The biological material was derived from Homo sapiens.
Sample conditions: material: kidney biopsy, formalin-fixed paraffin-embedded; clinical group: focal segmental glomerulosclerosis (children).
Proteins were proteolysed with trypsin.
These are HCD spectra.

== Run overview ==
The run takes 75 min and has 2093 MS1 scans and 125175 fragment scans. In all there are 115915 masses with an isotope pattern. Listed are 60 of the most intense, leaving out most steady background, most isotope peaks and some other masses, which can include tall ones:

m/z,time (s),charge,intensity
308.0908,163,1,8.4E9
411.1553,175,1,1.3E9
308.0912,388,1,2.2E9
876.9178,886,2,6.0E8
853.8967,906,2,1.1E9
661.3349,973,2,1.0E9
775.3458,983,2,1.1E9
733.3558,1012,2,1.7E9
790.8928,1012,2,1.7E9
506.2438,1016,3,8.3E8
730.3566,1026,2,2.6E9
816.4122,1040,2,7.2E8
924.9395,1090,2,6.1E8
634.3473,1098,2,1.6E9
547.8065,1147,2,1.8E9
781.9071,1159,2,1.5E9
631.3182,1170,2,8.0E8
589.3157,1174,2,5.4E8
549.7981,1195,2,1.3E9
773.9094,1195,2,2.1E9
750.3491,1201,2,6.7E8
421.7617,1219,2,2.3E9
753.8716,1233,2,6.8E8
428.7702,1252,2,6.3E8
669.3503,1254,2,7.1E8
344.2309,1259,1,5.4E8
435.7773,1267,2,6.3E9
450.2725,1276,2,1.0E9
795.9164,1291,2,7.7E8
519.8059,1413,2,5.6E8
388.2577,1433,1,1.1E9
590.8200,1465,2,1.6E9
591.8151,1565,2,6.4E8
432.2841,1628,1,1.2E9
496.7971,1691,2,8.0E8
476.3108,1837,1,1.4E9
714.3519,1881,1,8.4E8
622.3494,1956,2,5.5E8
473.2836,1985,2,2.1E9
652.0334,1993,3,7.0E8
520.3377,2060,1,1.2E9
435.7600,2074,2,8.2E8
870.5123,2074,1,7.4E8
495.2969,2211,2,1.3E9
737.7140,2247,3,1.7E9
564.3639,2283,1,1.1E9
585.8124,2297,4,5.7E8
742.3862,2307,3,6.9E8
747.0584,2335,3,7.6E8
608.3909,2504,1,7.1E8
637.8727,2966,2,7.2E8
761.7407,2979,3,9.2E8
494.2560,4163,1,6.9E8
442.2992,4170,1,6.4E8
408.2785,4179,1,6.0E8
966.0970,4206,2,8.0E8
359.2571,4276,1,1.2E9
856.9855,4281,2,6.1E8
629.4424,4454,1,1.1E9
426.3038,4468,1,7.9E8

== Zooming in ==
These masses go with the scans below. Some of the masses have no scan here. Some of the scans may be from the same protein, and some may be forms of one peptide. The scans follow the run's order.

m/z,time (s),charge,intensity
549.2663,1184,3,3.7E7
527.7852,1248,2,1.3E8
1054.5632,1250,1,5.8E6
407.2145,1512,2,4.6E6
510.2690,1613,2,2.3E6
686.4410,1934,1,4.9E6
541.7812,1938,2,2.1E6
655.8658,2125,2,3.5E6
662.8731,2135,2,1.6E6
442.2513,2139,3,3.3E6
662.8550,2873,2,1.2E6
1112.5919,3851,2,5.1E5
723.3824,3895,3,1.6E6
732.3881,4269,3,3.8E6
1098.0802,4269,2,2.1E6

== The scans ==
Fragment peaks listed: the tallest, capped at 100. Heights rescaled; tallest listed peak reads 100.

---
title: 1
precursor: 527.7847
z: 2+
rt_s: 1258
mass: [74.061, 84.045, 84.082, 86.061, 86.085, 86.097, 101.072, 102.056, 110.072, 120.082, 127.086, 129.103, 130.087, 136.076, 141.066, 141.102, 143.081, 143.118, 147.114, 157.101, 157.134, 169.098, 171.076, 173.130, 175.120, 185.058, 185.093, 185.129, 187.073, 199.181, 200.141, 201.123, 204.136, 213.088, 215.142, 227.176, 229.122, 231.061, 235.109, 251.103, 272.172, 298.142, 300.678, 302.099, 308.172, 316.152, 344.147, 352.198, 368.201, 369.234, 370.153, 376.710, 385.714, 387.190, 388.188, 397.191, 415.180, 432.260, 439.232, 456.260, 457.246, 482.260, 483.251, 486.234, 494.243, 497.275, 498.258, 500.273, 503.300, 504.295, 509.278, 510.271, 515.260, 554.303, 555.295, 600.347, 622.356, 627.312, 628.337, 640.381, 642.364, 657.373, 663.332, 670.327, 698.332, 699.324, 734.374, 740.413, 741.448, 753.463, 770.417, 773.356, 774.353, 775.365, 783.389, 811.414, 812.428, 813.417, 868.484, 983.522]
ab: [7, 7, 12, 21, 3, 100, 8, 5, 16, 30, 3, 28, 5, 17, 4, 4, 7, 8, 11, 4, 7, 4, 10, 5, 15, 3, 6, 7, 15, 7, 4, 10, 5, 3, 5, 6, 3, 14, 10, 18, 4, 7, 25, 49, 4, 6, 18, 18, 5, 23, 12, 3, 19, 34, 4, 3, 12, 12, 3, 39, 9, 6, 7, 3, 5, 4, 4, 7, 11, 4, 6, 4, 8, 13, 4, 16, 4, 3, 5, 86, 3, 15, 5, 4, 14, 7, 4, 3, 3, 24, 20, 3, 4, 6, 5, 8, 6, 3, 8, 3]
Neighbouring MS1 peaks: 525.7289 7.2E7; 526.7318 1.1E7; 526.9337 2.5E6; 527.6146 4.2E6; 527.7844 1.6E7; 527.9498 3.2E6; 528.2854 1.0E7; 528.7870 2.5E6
Matches:
1. ADDILASPPR - very strong
Protein: Collagen alpha-1(XVIII) chain (COL18A1, P39060)
Labelled peaks: imm(L/I) = 86.097, y(6) = 640.381, b(3) = 302.099, y(4) = 456.260, a(4) = 387.190, y(7) = 753.463, y(3)-17 = 352.198, DDI internal = 344.147, b(2) = 187.073, y(1) = 175.120, b(4) = 415.180, y(8) = 868.484, y(9)-18(2+) = 483.251, y(5)-18 = 509.278, b(8) = 783.389, y(2) = 272.172, y(5)-17 = 510.271, y(6)-18 = 622.356, y(9) = 983.522, y(4)-17 = 439.232

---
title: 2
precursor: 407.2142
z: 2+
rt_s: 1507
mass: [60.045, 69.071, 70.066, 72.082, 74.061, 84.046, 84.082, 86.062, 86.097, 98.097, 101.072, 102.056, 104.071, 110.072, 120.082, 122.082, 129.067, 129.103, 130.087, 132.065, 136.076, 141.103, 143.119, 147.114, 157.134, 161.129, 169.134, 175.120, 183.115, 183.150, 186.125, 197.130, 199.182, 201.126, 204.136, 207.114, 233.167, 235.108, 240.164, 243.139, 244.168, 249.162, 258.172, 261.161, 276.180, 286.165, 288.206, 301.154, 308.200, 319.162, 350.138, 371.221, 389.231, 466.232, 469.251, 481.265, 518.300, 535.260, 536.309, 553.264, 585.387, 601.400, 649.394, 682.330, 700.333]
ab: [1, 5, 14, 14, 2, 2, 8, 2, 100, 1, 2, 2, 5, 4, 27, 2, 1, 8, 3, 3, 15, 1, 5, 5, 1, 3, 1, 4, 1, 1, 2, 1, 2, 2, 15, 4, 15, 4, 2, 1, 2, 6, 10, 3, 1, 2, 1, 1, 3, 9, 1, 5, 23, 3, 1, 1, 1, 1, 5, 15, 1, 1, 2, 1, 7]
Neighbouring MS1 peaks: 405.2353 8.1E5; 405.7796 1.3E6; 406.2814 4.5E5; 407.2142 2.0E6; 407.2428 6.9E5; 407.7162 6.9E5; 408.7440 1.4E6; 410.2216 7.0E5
Matches:
1. IFSFDGK - very strong
Protein: Collagen alpha-1(XVIII) chain (COL18A1, P39060)
Labelled peaks: imm(L/I) = 86.097, imm(F) = 120.082, y(2) = 204.136, a(2) = 233.167, y(5) = 553.264, y(3) = 319.162, y(1)-18 = 129.103, imm(K-17) = 84.082, y(6) = 700.333, y(1) = 147.114, FS-28 internal = 207.114, FS internal = 235.108, y(1)-17 = 130.087, y(4) = 466.232, b(2) = 261.161, y(2)-18 = 186.125, y(6)-18 = 682.330, SFD internal = 350.138, y(3)-18 = 301.154, imm(S) = 60.045

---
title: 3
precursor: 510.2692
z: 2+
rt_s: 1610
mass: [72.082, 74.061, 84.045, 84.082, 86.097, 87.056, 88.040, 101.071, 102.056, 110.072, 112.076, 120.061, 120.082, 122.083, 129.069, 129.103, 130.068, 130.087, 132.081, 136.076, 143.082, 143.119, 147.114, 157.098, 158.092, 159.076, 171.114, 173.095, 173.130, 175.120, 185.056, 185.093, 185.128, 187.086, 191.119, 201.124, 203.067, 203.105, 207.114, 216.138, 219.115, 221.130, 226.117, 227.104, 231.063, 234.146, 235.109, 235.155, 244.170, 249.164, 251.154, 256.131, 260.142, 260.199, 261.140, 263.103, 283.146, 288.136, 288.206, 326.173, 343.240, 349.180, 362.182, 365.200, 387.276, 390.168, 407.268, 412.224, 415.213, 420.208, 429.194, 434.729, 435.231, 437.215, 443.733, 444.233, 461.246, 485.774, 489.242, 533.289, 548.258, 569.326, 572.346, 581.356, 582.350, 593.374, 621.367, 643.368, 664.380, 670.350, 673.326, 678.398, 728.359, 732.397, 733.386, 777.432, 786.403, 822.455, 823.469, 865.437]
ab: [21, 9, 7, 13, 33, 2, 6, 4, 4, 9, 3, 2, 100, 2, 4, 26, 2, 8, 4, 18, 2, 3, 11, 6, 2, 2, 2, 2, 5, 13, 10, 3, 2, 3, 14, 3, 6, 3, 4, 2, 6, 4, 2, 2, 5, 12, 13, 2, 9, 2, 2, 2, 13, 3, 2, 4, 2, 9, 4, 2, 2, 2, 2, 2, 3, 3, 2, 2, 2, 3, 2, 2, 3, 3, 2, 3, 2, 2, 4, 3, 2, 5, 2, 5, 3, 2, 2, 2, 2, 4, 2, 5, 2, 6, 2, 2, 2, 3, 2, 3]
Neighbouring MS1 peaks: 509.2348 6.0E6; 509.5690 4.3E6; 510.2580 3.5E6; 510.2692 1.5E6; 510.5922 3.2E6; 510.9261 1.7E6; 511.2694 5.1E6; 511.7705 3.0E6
Matches:
1. TWYPEVPK - very strong
Protein: C4b-binding protein alpha chain (C4BPA, P04003)
Labelled peaks: y(1)-18 = 129.103, imm(V) = 72.082, imm(Y) = 136.076, imm(K-17) = 84.082, a(2) = 260.142, y(1) = 147.114, b(2) = 288.136, y(2) = 244.170, a(1) = 74.061, y(1)-17 = 130.087, imm(E-18) = 84.045, y(6) = 732.397, y(5) = 569.326, imm(E) = 102.056, y(3) = 343.240, b(4) = 548.258

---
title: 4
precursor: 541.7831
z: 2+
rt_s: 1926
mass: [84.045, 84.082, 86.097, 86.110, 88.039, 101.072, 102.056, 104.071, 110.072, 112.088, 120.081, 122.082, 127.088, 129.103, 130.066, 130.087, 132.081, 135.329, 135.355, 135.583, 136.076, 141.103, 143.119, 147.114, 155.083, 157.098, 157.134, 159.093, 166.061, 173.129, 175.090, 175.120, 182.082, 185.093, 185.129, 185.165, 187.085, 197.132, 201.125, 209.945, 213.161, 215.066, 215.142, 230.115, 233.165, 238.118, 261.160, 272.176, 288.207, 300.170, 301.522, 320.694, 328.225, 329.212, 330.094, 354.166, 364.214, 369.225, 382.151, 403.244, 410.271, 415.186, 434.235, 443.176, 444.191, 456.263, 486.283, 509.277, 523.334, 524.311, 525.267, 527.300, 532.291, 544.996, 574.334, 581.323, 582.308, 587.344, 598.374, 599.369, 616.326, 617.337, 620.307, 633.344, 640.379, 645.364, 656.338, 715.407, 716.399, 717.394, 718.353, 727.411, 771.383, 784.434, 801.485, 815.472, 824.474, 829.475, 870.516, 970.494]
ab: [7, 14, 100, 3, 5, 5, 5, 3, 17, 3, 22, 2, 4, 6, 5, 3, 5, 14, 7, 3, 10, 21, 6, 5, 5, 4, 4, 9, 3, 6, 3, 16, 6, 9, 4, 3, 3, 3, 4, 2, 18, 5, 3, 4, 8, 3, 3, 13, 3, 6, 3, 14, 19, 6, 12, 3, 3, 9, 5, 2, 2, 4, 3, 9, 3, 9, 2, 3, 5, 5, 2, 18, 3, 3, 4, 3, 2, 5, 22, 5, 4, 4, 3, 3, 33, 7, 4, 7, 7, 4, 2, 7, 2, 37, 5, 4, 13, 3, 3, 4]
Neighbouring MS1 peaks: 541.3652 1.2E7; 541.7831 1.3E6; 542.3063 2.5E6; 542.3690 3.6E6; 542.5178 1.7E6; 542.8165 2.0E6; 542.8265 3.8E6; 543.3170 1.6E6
Compared with scan 1, the neutral mass is about 28.00 Da heavier. The peaks in common include that scan's y(1), y(2), y(4) and y(6). Moved by the same mass: scan 1's b(2) to 215.066, b(3) to 330.094, b(4) to 443.176.
Matches:
1. (+27.99)-ADDILASPPR - strong
Protein: Collagen alpha-1(XVIII) chain (COL18A1, P39060)
Labelled peaks: imm(L/I) = 86.097, y(6) = 640.379, y(5) = 527.300, y(1) = 175.120, y(6)(2+) = 320.694, y(2) = 272.176, b(3) = 330.094, y(4) = 456.263, y(3) = 369.225, b(4) = 443.176, b(2) = 215.066, imm(D) = 88.039, a(4) = 415.186, y(5)-18 = 509.277, imm(R-17) = 112.088

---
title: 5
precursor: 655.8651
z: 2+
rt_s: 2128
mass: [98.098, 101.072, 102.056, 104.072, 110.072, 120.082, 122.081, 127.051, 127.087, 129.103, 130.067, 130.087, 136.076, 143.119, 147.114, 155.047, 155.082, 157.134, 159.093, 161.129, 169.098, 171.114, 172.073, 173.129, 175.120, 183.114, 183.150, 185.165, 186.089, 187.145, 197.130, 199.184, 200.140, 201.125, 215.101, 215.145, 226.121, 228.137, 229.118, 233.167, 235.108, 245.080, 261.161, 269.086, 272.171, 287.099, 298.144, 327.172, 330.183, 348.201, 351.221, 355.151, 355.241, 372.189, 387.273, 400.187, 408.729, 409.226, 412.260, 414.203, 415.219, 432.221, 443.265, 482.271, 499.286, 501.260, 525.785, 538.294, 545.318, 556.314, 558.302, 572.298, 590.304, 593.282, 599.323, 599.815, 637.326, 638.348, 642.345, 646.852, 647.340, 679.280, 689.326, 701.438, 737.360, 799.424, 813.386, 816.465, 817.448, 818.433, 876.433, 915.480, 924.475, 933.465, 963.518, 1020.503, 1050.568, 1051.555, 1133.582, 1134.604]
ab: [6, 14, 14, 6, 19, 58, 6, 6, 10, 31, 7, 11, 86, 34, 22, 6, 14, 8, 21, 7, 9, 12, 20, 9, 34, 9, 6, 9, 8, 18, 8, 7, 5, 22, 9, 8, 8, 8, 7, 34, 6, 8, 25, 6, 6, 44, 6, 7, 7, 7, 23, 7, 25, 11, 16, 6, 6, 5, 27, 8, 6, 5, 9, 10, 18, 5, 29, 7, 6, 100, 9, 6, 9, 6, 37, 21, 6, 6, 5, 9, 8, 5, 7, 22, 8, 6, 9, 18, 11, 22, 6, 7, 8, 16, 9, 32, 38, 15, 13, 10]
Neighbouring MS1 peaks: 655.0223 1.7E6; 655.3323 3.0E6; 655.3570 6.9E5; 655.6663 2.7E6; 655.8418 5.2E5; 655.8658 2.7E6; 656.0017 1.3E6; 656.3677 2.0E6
Compared with scan 2, this peptide measures about 497.30 Da heavier. Shared peaks include that scan's b(2). Moved by the same mass: that scan's y(2) to 701.438 (y(6) here), y(3) to 816.465 (y(7) here), y(4) to 963.518 (y(8) here), y(5) to 1050.568 (y(9) here).
Matches:
1. IFSFDGK(+14.02)DVLR - moderate
2. IFSFDGKD(+14.02)VLR - very weak
Protein: Collagen alpha-1(XVIII) chain (COL18A1, P39060)
Labelled peaks, taking the likeliest candidate: imm(F) = 120.082, y(9) = 1050.568, y(10)(2+) = 599.323, a(2) = 233.167, y(1) = 175.120, y(9)(2+) = 525.785, b(2) = 261.161, y(6)(2+) = 351.221, y(6) = 701.438, y(7) = 816.465, y(3) = 387.273, y(8)(2+) = 482.271, y(10)-18(2+) = 590.304, y(8) = 963.518, p-18(2+) = 646.852, p-17(2+) = 647.340, b(3)-18 = 330.183, y(7)-17 = 799.424, y(7)(2+) = 408.729

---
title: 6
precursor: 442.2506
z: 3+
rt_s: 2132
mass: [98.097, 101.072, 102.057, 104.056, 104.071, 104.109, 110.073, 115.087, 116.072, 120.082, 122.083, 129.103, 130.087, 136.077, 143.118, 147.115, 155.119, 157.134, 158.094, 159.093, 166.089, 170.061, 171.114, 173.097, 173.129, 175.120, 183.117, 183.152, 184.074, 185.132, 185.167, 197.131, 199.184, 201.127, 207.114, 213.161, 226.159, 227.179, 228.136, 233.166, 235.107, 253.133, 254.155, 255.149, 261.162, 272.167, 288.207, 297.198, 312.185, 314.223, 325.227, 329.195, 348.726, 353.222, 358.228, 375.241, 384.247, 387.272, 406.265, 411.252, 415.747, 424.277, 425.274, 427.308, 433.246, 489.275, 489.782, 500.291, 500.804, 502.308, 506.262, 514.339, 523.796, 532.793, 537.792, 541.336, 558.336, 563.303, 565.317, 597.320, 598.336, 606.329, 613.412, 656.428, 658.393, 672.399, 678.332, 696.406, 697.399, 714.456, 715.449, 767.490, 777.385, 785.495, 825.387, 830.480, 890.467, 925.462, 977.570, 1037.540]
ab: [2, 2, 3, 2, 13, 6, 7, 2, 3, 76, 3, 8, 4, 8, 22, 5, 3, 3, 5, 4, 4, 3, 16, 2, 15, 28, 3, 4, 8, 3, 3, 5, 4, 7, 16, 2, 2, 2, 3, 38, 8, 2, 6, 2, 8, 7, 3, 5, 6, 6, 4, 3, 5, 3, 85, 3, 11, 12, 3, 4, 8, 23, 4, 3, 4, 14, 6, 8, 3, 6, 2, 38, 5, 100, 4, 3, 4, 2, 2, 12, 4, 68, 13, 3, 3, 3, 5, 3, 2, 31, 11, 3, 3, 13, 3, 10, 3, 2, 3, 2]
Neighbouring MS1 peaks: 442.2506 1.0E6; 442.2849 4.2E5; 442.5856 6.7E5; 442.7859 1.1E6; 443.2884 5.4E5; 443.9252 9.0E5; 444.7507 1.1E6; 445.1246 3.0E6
Against scan 2, the neutral mass is about 511.32 Da heavier. The peaks in common include that scan's b(2). Moved by the same mass: scan 2's y(2) to 715.449 (y(6) here), y(3) to 830.480 (y(7) here).
Matches:
1. IFSFDGK(+28.03)DVLR - strong
Protein: Collagen alpha-1(XVIII) chain (COL18A1, P39060)
Labelled peaks: y(9)(2+) = 532.793, y(6)(2+) = 358.228, imm(F) = 120.082, y(10)(2+) = 606.329, a(2) = 233.166, y(1) = 175.120, y(8)(2+) = 489.275, y(3) = 387.272, y(10)-18(2+) = 597.320, y(6) = 715.449, y(7) = 830.480, y(7)(2+) = 415.747, b(2) = 261.162, y(4) = 502.308, y(9)-18(2+) = 523.796, y(1)-17 = 158.094, VL-28 internal = 185.167, y(2) = 288.207, VL internal = 213.161, b(9) = 1037.540

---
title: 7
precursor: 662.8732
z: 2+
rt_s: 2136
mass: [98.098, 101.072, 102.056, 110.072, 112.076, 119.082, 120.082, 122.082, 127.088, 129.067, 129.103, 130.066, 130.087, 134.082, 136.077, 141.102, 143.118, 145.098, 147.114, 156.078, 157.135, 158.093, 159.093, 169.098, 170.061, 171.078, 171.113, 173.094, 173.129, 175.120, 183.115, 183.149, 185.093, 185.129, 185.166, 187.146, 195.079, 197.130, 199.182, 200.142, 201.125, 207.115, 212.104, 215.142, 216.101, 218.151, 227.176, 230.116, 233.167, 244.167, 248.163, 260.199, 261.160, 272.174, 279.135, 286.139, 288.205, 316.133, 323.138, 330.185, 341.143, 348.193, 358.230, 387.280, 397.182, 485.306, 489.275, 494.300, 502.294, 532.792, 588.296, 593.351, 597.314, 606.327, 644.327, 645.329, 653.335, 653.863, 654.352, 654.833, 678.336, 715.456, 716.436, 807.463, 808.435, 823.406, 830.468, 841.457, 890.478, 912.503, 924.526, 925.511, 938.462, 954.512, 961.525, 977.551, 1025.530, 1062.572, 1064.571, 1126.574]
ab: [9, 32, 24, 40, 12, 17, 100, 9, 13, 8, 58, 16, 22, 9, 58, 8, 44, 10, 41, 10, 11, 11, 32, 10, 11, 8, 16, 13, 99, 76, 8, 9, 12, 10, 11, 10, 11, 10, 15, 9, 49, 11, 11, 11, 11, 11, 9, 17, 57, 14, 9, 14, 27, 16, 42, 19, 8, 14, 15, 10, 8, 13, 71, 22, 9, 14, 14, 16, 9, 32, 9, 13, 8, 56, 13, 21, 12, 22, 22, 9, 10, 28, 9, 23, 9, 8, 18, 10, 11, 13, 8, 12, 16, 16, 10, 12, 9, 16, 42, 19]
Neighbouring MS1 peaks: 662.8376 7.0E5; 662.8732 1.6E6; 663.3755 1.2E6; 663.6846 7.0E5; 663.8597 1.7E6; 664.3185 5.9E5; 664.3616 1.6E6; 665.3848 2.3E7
Same neutral mass as scan 6, in a different charge state and at about the same time. The peaks in common include scan 6's y(1), y(2), y(6), y(6)(2+), y(7), y(8)(2+), y(9)(2+) and y(10)(2+).
Matches:
1. IFSFDGK(+28.03)DVLR - strong
Protein: Collagen alpha-1(XVIII) chain (COL18A1, P39060)
Labelled peaks: imm(F) = 120.082, y(1) = 175.120, y(6)(2+) = 358.230, a(2) = 233.167, y(10)(2+) = 606.327, y(9) = 1064.571, y(9)(2+) = 532.792, y(6) = 715.456, b(2) = 261.160, p-18(2+) = 653.863, p-17(2+) = 654.352, y(7) = 830.468, b(8) = 938.462, y(8)(2+) = 489.275, b(3) = 348.193, y(8) = 977.551, y(1)-17 = 158.093, b(3)-18 = 330.185, y(4) = 502.294, y(2) = 288.205, y(10)-18(2+) = 597.314

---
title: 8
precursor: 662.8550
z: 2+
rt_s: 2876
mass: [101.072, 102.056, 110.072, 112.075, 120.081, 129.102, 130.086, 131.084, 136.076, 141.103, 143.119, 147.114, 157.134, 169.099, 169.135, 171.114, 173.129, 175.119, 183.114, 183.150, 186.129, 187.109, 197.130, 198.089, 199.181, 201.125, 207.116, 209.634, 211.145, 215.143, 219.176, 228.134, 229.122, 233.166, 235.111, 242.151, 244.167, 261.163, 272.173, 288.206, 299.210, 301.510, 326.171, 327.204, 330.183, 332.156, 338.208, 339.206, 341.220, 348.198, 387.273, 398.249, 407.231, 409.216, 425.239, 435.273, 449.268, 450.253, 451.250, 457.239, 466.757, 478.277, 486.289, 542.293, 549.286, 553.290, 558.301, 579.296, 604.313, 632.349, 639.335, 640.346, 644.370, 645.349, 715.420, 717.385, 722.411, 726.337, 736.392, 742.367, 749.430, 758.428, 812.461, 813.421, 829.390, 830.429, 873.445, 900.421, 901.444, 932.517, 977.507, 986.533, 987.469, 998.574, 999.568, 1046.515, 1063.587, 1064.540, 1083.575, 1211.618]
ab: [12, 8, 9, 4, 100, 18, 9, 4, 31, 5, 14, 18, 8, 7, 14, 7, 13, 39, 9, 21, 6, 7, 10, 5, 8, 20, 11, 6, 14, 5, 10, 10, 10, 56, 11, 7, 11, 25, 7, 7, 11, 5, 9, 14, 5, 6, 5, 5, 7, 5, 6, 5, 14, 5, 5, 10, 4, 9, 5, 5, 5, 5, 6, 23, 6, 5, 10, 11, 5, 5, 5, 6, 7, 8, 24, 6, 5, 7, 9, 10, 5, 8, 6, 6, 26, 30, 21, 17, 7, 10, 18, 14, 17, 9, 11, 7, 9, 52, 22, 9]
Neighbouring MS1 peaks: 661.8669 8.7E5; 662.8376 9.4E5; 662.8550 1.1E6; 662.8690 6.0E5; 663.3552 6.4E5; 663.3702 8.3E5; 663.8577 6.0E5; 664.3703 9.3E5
Same neutral mass as scan 6, at another charge, but 12 min later. A modification may sit on another residue here, which would move the fragments between the two sites. Shared peaks include scan 6's b(2), y(1), y(2) and y(3).
Matches:
1. IFSFDGK(+27.99)DVLR - strong
Protein: Collagen alpha-1(XVIII) chain (COL18A1, P39060)
Labelled peaks: imm(F) = 120.081, a(2) = 233.166, y(9) = 1064.540, y(1) = 175.119, y(7) = 830.429, b(2) = 261.163, y(6) = 715.420, y(8) = 977.507, y(10) = 1211.618, y(2) = 288.206, y(9)-18 = 1046.515, y(3) = 387.273, y(7)-17 = 813.421, b(3) = 348.198, b(3)-18 = 330.183

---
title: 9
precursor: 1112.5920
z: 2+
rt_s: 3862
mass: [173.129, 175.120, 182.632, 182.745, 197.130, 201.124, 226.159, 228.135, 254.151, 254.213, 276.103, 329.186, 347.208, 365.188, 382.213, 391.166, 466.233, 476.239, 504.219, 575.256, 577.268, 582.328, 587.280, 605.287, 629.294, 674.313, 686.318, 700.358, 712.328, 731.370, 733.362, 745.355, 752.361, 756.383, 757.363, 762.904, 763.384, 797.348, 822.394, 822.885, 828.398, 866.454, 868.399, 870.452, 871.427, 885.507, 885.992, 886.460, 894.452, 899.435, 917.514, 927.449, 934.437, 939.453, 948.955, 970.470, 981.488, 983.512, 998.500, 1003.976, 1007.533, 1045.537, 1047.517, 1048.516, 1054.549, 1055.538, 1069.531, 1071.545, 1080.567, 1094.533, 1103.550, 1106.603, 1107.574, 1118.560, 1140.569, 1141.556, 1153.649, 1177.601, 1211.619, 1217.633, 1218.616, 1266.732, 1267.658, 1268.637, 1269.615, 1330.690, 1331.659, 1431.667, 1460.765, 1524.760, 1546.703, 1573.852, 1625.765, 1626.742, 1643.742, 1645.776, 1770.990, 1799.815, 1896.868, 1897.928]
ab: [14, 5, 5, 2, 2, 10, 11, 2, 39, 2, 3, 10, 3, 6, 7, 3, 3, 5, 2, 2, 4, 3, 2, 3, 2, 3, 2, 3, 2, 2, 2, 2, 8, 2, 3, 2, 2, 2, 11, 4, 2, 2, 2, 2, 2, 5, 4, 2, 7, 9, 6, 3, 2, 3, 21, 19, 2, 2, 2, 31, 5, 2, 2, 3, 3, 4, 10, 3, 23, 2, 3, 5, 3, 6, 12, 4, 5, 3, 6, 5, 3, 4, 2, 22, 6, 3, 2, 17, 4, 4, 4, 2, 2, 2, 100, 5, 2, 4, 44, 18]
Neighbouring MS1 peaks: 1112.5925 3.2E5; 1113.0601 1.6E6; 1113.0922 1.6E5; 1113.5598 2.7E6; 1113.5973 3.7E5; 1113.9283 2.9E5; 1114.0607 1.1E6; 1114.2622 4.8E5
Matches:
1. DFQPVLH(+57.02)LVALNSPLSGGM(+15.99)R - very weak
2. DFQPVLH(+57.02)LVALNSP(+15.99)LSGGMR - very weak
Protein: Collagen alpha-1(XVIII) chain (COL18A1, P39060), if the peptide is right
Labelled peaks, taking the likeliest candidate: b(7) = 894.452, y(17)(2+) = 917.514, y(11) = 1118.560, y(17)-64(2+) = 885.507, b(8) = 1007.533, y(1) = 175.120, y(12) = 1217.633, b(9) = 1106.603, b(16)-18(2+) = 885.992, y(13) = 1330.690, b(3) = 391.166, b(6) = 700.358, y(10) = 1047.517, a(7) = 866.454, y(14)(2+) = 762.904, b(5) = 587.280, y(7) = 733.362, y(9) = 934.437, b(16)-17(2+) = 886.460

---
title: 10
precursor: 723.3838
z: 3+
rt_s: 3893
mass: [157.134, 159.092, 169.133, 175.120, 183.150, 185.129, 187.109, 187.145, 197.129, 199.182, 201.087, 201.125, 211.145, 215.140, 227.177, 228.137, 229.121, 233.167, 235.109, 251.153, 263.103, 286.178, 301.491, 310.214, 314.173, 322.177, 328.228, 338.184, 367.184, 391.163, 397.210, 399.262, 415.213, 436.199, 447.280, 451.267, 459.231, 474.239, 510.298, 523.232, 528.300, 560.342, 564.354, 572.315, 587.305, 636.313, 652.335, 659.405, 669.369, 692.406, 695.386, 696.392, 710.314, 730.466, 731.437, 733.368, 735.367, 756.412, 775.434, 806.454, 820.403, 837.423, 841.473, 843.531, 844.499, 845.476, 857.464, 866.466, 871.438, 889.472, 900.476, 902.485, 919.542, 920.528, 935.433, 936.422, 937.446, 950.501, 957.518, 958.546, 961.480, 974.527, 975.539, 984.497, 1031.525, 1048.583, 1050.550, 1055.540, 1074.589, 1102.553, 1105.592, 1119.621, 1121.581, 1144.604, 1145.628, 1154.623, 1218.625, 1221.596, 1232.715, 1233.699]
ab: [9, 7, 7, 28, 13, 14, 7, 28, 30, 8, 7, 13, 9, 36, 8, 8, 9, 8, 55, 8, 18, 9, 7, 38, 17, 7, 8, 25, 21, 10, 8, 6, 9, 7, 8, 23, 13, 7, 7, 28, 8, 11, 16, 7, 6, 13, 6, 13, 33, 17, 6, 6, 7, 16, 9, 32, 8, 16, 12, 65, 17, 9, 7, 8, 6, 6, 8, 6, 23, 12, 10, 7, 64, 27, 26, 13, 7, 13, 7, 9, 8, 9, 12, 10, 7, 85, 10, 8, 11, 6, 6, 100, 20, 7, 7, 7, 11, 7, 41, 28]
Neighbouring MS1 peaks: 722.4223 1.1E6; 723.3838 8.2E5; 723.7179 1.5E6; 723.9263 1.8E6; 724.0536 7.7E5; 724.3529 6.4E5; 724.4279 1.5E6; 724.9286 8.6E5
Matches:
1. DFQPVLHLVALN(+0.98)SPLSGGM(+15.99)R - very strong
Protein: Collagen alpha-1(XVIII) chain (COL18A1, P39060)
Labelled peaks: a(2) = 235.109, PVL internal = 310.214, y(7)-64 = 669.369, y(7) = 733.368, y(1) = 175.120, b(11) = 1233.699, y(5) = 523.232, y(9) = 935.433, y(7)(2+) = 367.184, b(2) = 263.103, y(8) = 820.403, y(6) = 636.313, b(8) = 950.501, y(5)-64 = 459.231, y(17)(2+) = 889.472, y(12) = 1218.625, b(3) = 391.163, b(7) = 837.423, y(12)-64 = 1154.623, y(4) = 436.199, y(6)-64 = 572.315

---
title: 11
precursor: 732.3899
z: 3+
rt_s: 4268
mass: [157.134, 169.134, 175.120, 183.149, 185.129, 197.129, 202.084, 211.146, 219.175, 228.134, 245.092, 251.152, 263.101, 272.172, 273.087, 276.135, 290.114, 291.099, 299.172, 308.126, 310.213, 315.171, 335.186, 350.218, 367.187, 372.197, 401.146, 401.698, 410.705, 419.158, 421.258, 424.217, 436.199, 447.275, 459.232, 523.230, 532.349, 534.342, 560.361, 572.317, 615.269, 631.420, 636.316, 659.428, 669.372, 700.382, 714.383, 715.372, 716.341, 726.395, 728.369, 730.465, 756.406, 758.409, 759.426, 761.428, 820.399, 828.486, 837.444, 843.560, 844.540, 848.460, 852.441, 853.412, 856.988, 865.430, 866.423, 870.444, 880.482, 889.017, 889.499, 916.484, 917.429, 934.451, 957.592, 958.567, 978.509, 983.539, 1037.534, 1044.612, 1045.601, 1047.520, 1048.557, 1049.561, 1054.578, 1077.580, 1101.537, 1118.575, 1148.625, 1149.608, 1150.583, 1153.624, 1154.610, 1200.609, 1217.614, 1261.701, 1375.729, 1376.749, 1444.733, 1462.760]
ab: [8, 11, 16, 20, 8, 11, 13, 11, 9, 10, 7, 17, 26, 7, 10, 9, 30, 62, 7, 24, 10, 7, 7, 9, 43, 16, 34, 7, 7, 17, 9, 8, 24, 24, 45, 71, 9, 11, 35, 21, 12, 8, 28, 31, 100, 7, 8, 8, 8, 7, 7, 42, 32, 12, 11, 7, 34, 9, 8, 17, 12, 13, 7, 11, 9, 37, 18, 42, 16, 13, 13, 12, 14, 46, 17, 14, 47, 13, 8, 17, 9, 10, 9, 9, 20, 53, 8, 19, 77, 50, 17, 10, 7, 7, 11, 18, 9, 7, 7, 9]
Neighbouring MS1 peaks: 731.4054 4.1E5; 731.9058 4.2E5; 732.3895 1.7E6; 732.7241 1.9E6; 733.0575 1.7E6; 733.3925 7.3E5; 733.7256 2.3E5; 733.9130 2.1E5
Compared with scan 10, this peptide measures about 27.02 Da heavier. Recurring here: scan 10's y(1), y(4), y(5), y(6), y(7)(2+) and y(8).
Matches:
1. (+27.99)-DFQPVLHLVALNSPLSGGM(+15.99)R - weak
Protein: Collagen alpha-1(XVIII) chain (COL18A1, P39060), if the peptide is right
Labelled peaks: y(7)-64 = 669.372, b(10) = 1148.625, y(5) = 523.230, b(2) = 291.099, b(9) = 1077.580, b(8) = 978.509, y(9) = 934.451, y(5)-64 = 459.232, y(7)(2+) = 367.187, y(9)-64 = 870.444, b(7) = 865.430, PVLHL internal = 560.361, b(3)-18 = 401.146, y(8) = 820.399, y(8)-64 = 756.406, PVLHLV internal = 659.428, y(6) = 636.316, a(2) = 263.101, y(4) = 436.199, PVLH internal = 447.275, y(6)-64 = 572.317, PL-28 internal = 183.149, y(11) = 1118.575, b(11) = 1261.701, b(3) = 419.158, LH internal = 251.152, b(16)(2+) = 880.482, y(1) = 175.120, y(9)-17 = 917.429, NS internal = 202.084, b(5) = 615.269, PL internal = 211.146, PV internal = 197.129, PV-28 internal = 169.134, y(12) = 1217.614, b(2)-18 = 273.087, LN internal = 228.134, y(10) = 1047.520, PVL internal = 310.213, FQ internal = 276.135, b(12) = 1375.729, b(13) = 1462.760, HLVA internal = 421.258, VLH internal = 350.218, AL-28 internal = 157.134, AL internal = 185.129, y(11)-17 = 1101.537, b(7)-18(2+) = 424.217, y(7)-17 = 716.341, LNS internal = 315.171, y(12)-17 = 1200.609, y(8)-18(2+) = 401.698, y(8)(2+) = 410.705, ALN internal = 299.172, b(6) = 728.369, y(7)-64(2+) = 335.186

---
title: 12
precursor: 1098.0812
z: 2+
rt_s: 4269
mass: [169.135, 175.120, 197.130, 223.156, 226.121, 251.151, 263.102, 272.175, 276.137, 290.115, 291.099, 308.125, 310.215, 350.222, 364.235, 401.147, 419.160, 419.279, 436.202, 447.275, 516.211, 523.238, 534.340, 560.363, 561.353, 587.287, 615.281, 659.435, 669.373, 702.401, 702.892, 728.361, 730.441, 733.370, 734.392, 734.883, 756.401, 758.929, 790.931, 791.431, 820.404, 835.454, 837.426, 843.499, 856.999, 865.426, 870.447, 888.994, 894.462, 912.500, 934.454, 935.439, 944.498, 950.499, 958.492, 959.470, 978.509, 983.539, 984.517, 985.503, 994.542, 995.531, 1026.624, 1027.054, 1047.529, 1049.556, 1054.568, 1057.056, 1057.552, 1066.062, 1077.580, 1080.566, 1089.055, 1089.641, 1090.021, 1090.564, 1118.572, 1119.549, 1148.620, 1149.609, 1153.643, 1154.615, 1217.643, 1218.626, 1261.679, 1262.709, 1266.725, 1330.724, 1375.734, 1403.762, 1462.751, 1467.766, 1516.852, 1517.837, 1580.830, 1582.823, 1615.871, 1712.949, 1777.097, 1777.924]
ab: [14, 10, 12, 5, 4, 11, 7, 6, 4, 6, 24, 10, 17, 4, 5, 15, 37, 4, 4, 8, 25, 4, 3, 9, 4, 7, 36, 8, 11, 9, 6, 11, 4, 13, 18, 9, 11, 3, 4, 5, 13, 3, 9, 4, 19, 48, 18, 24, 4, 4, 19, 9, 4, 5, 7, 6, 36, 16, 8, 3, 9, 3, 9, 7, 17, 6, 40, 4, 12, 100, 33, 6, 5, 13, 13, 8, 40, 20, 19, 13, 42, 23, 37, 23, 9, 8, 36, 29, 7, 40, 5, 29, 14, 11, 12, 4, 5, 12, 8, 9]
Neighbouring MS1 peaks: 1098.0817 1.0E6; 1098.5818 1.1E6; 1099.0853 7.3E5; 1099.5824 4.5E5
Against scan 10, the neutral mass is about 27.02 Da heavier. Recurring here: scan 10's y(1), y(4), y(5), y(7) and y(8).
Matches:
1. (+27.99)-DFQPVLHLVALNSPLSGGM(+15.99)R - strong
Protein: Collagen alpha-1(XVIII) chain (COL18A1, P39060)
Labelled peaks: b(7) = 865.426, y(12)-64 = 1153.643, y(11)-64 = 1054.568, y(11) = 1118.572, b(3) = 419.160, y(12) = 1217.643, b(8) = 978.509, y(13)-64 = 1266.725, b(5) = 615.281, b(9) = 1077.580, y(13) = 1330.724, y(14) = 1467.766, b(4) = 516.211, y(17)(2+) = 888.994, b(2) = 291.099, y(17)-64(2+) = 856.999, b(10) = 1148.620, y(9) = 934.454, y(14)(2+) = 734.392, y(9)-64 = 870.447, PVL internal = 310.215, y(10) = 1047.529, b(3)-18 = 401.147, PV-28 internal = 169.135, y(7) = 733.370, y(8) = 820.404, PV internal = 197.130, b(6) = 728.361, y(8)-64 = 756.401, y(7)-64 = 669.373, LH internal = 251.151, y(1) = 175.120, a(7) = 837.426, PVLHL internal = 560.363, b(11) = 1261.679, PVLH internal = 447.275, b(12) = 1375.734, a(2) = 263.102, a(5) = 587.287, b(13) = 1462.751, p-18(2+) = 1089.055, LHL internal = 364.235, y(15)(2+) 13C = 791.431, LH-28 internal = 223.156, QP internal = 226.121, y(15)(2+) = 790.931, FQ internal = 276.137, y(18)-17(2+) = 944.498, VLH internal = 350.222, y(5) = 523.238, y(4) = 436.202

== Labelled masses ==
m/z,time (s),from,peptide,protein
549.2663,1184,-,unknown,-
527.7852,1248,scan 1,ADDILASPPR,COL18A1
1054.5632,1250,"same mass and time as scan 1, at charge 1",ADDILASPPR,COL18A1
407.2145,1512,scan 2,IFSFDGK,COL18A1
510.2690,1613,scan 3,TWYPEVPK,C4BPA
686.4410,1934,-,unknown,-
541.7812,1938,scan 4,(+27.99)-ADDILASPPR,COL18A1
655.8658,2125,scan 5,IFSFDGK(+14.02)DVLR (site uncertain),COL18A1
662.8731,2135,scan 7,IFSFDGK(+28.03)DVLR,COL18A1
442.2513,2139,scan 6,IFSFDGK(+28.03)DVLR,COL18A1
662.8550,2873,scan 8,IFSFDGK(+27.99)DVLR,COL18A1
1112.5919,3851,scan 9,DFQPVLH(+57.02)LVALNSPLSGGM(+15.99)R (only a guess),"COL18A1, if the peptide is right"
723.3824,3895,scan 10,DFQPVLHLVALN(+0.98)SPLSGGM(+15.99)R,COL18A1
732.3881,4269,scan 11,(+27.99)-DFQPVLHLVALNSPLSGGM(+15.99)R (uncertain),"COL18A1, if the peptide is right"
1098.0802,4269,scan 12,(+27.99)-DFQPVLHLVALNSPLSGGM(+15.99)R,COL18A1

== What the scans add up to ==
- Scans 1, 2, 4, 5, 6, 7, 8, 10 and 12: 4 peptides of Collagen alpha-1(XVIII) chain (COL18A1, P39060). These scans cover residues 1533-1542, 1576-1595 and 1671-1681 of its 1754 residues. Scans 9 and 11 may belong here too.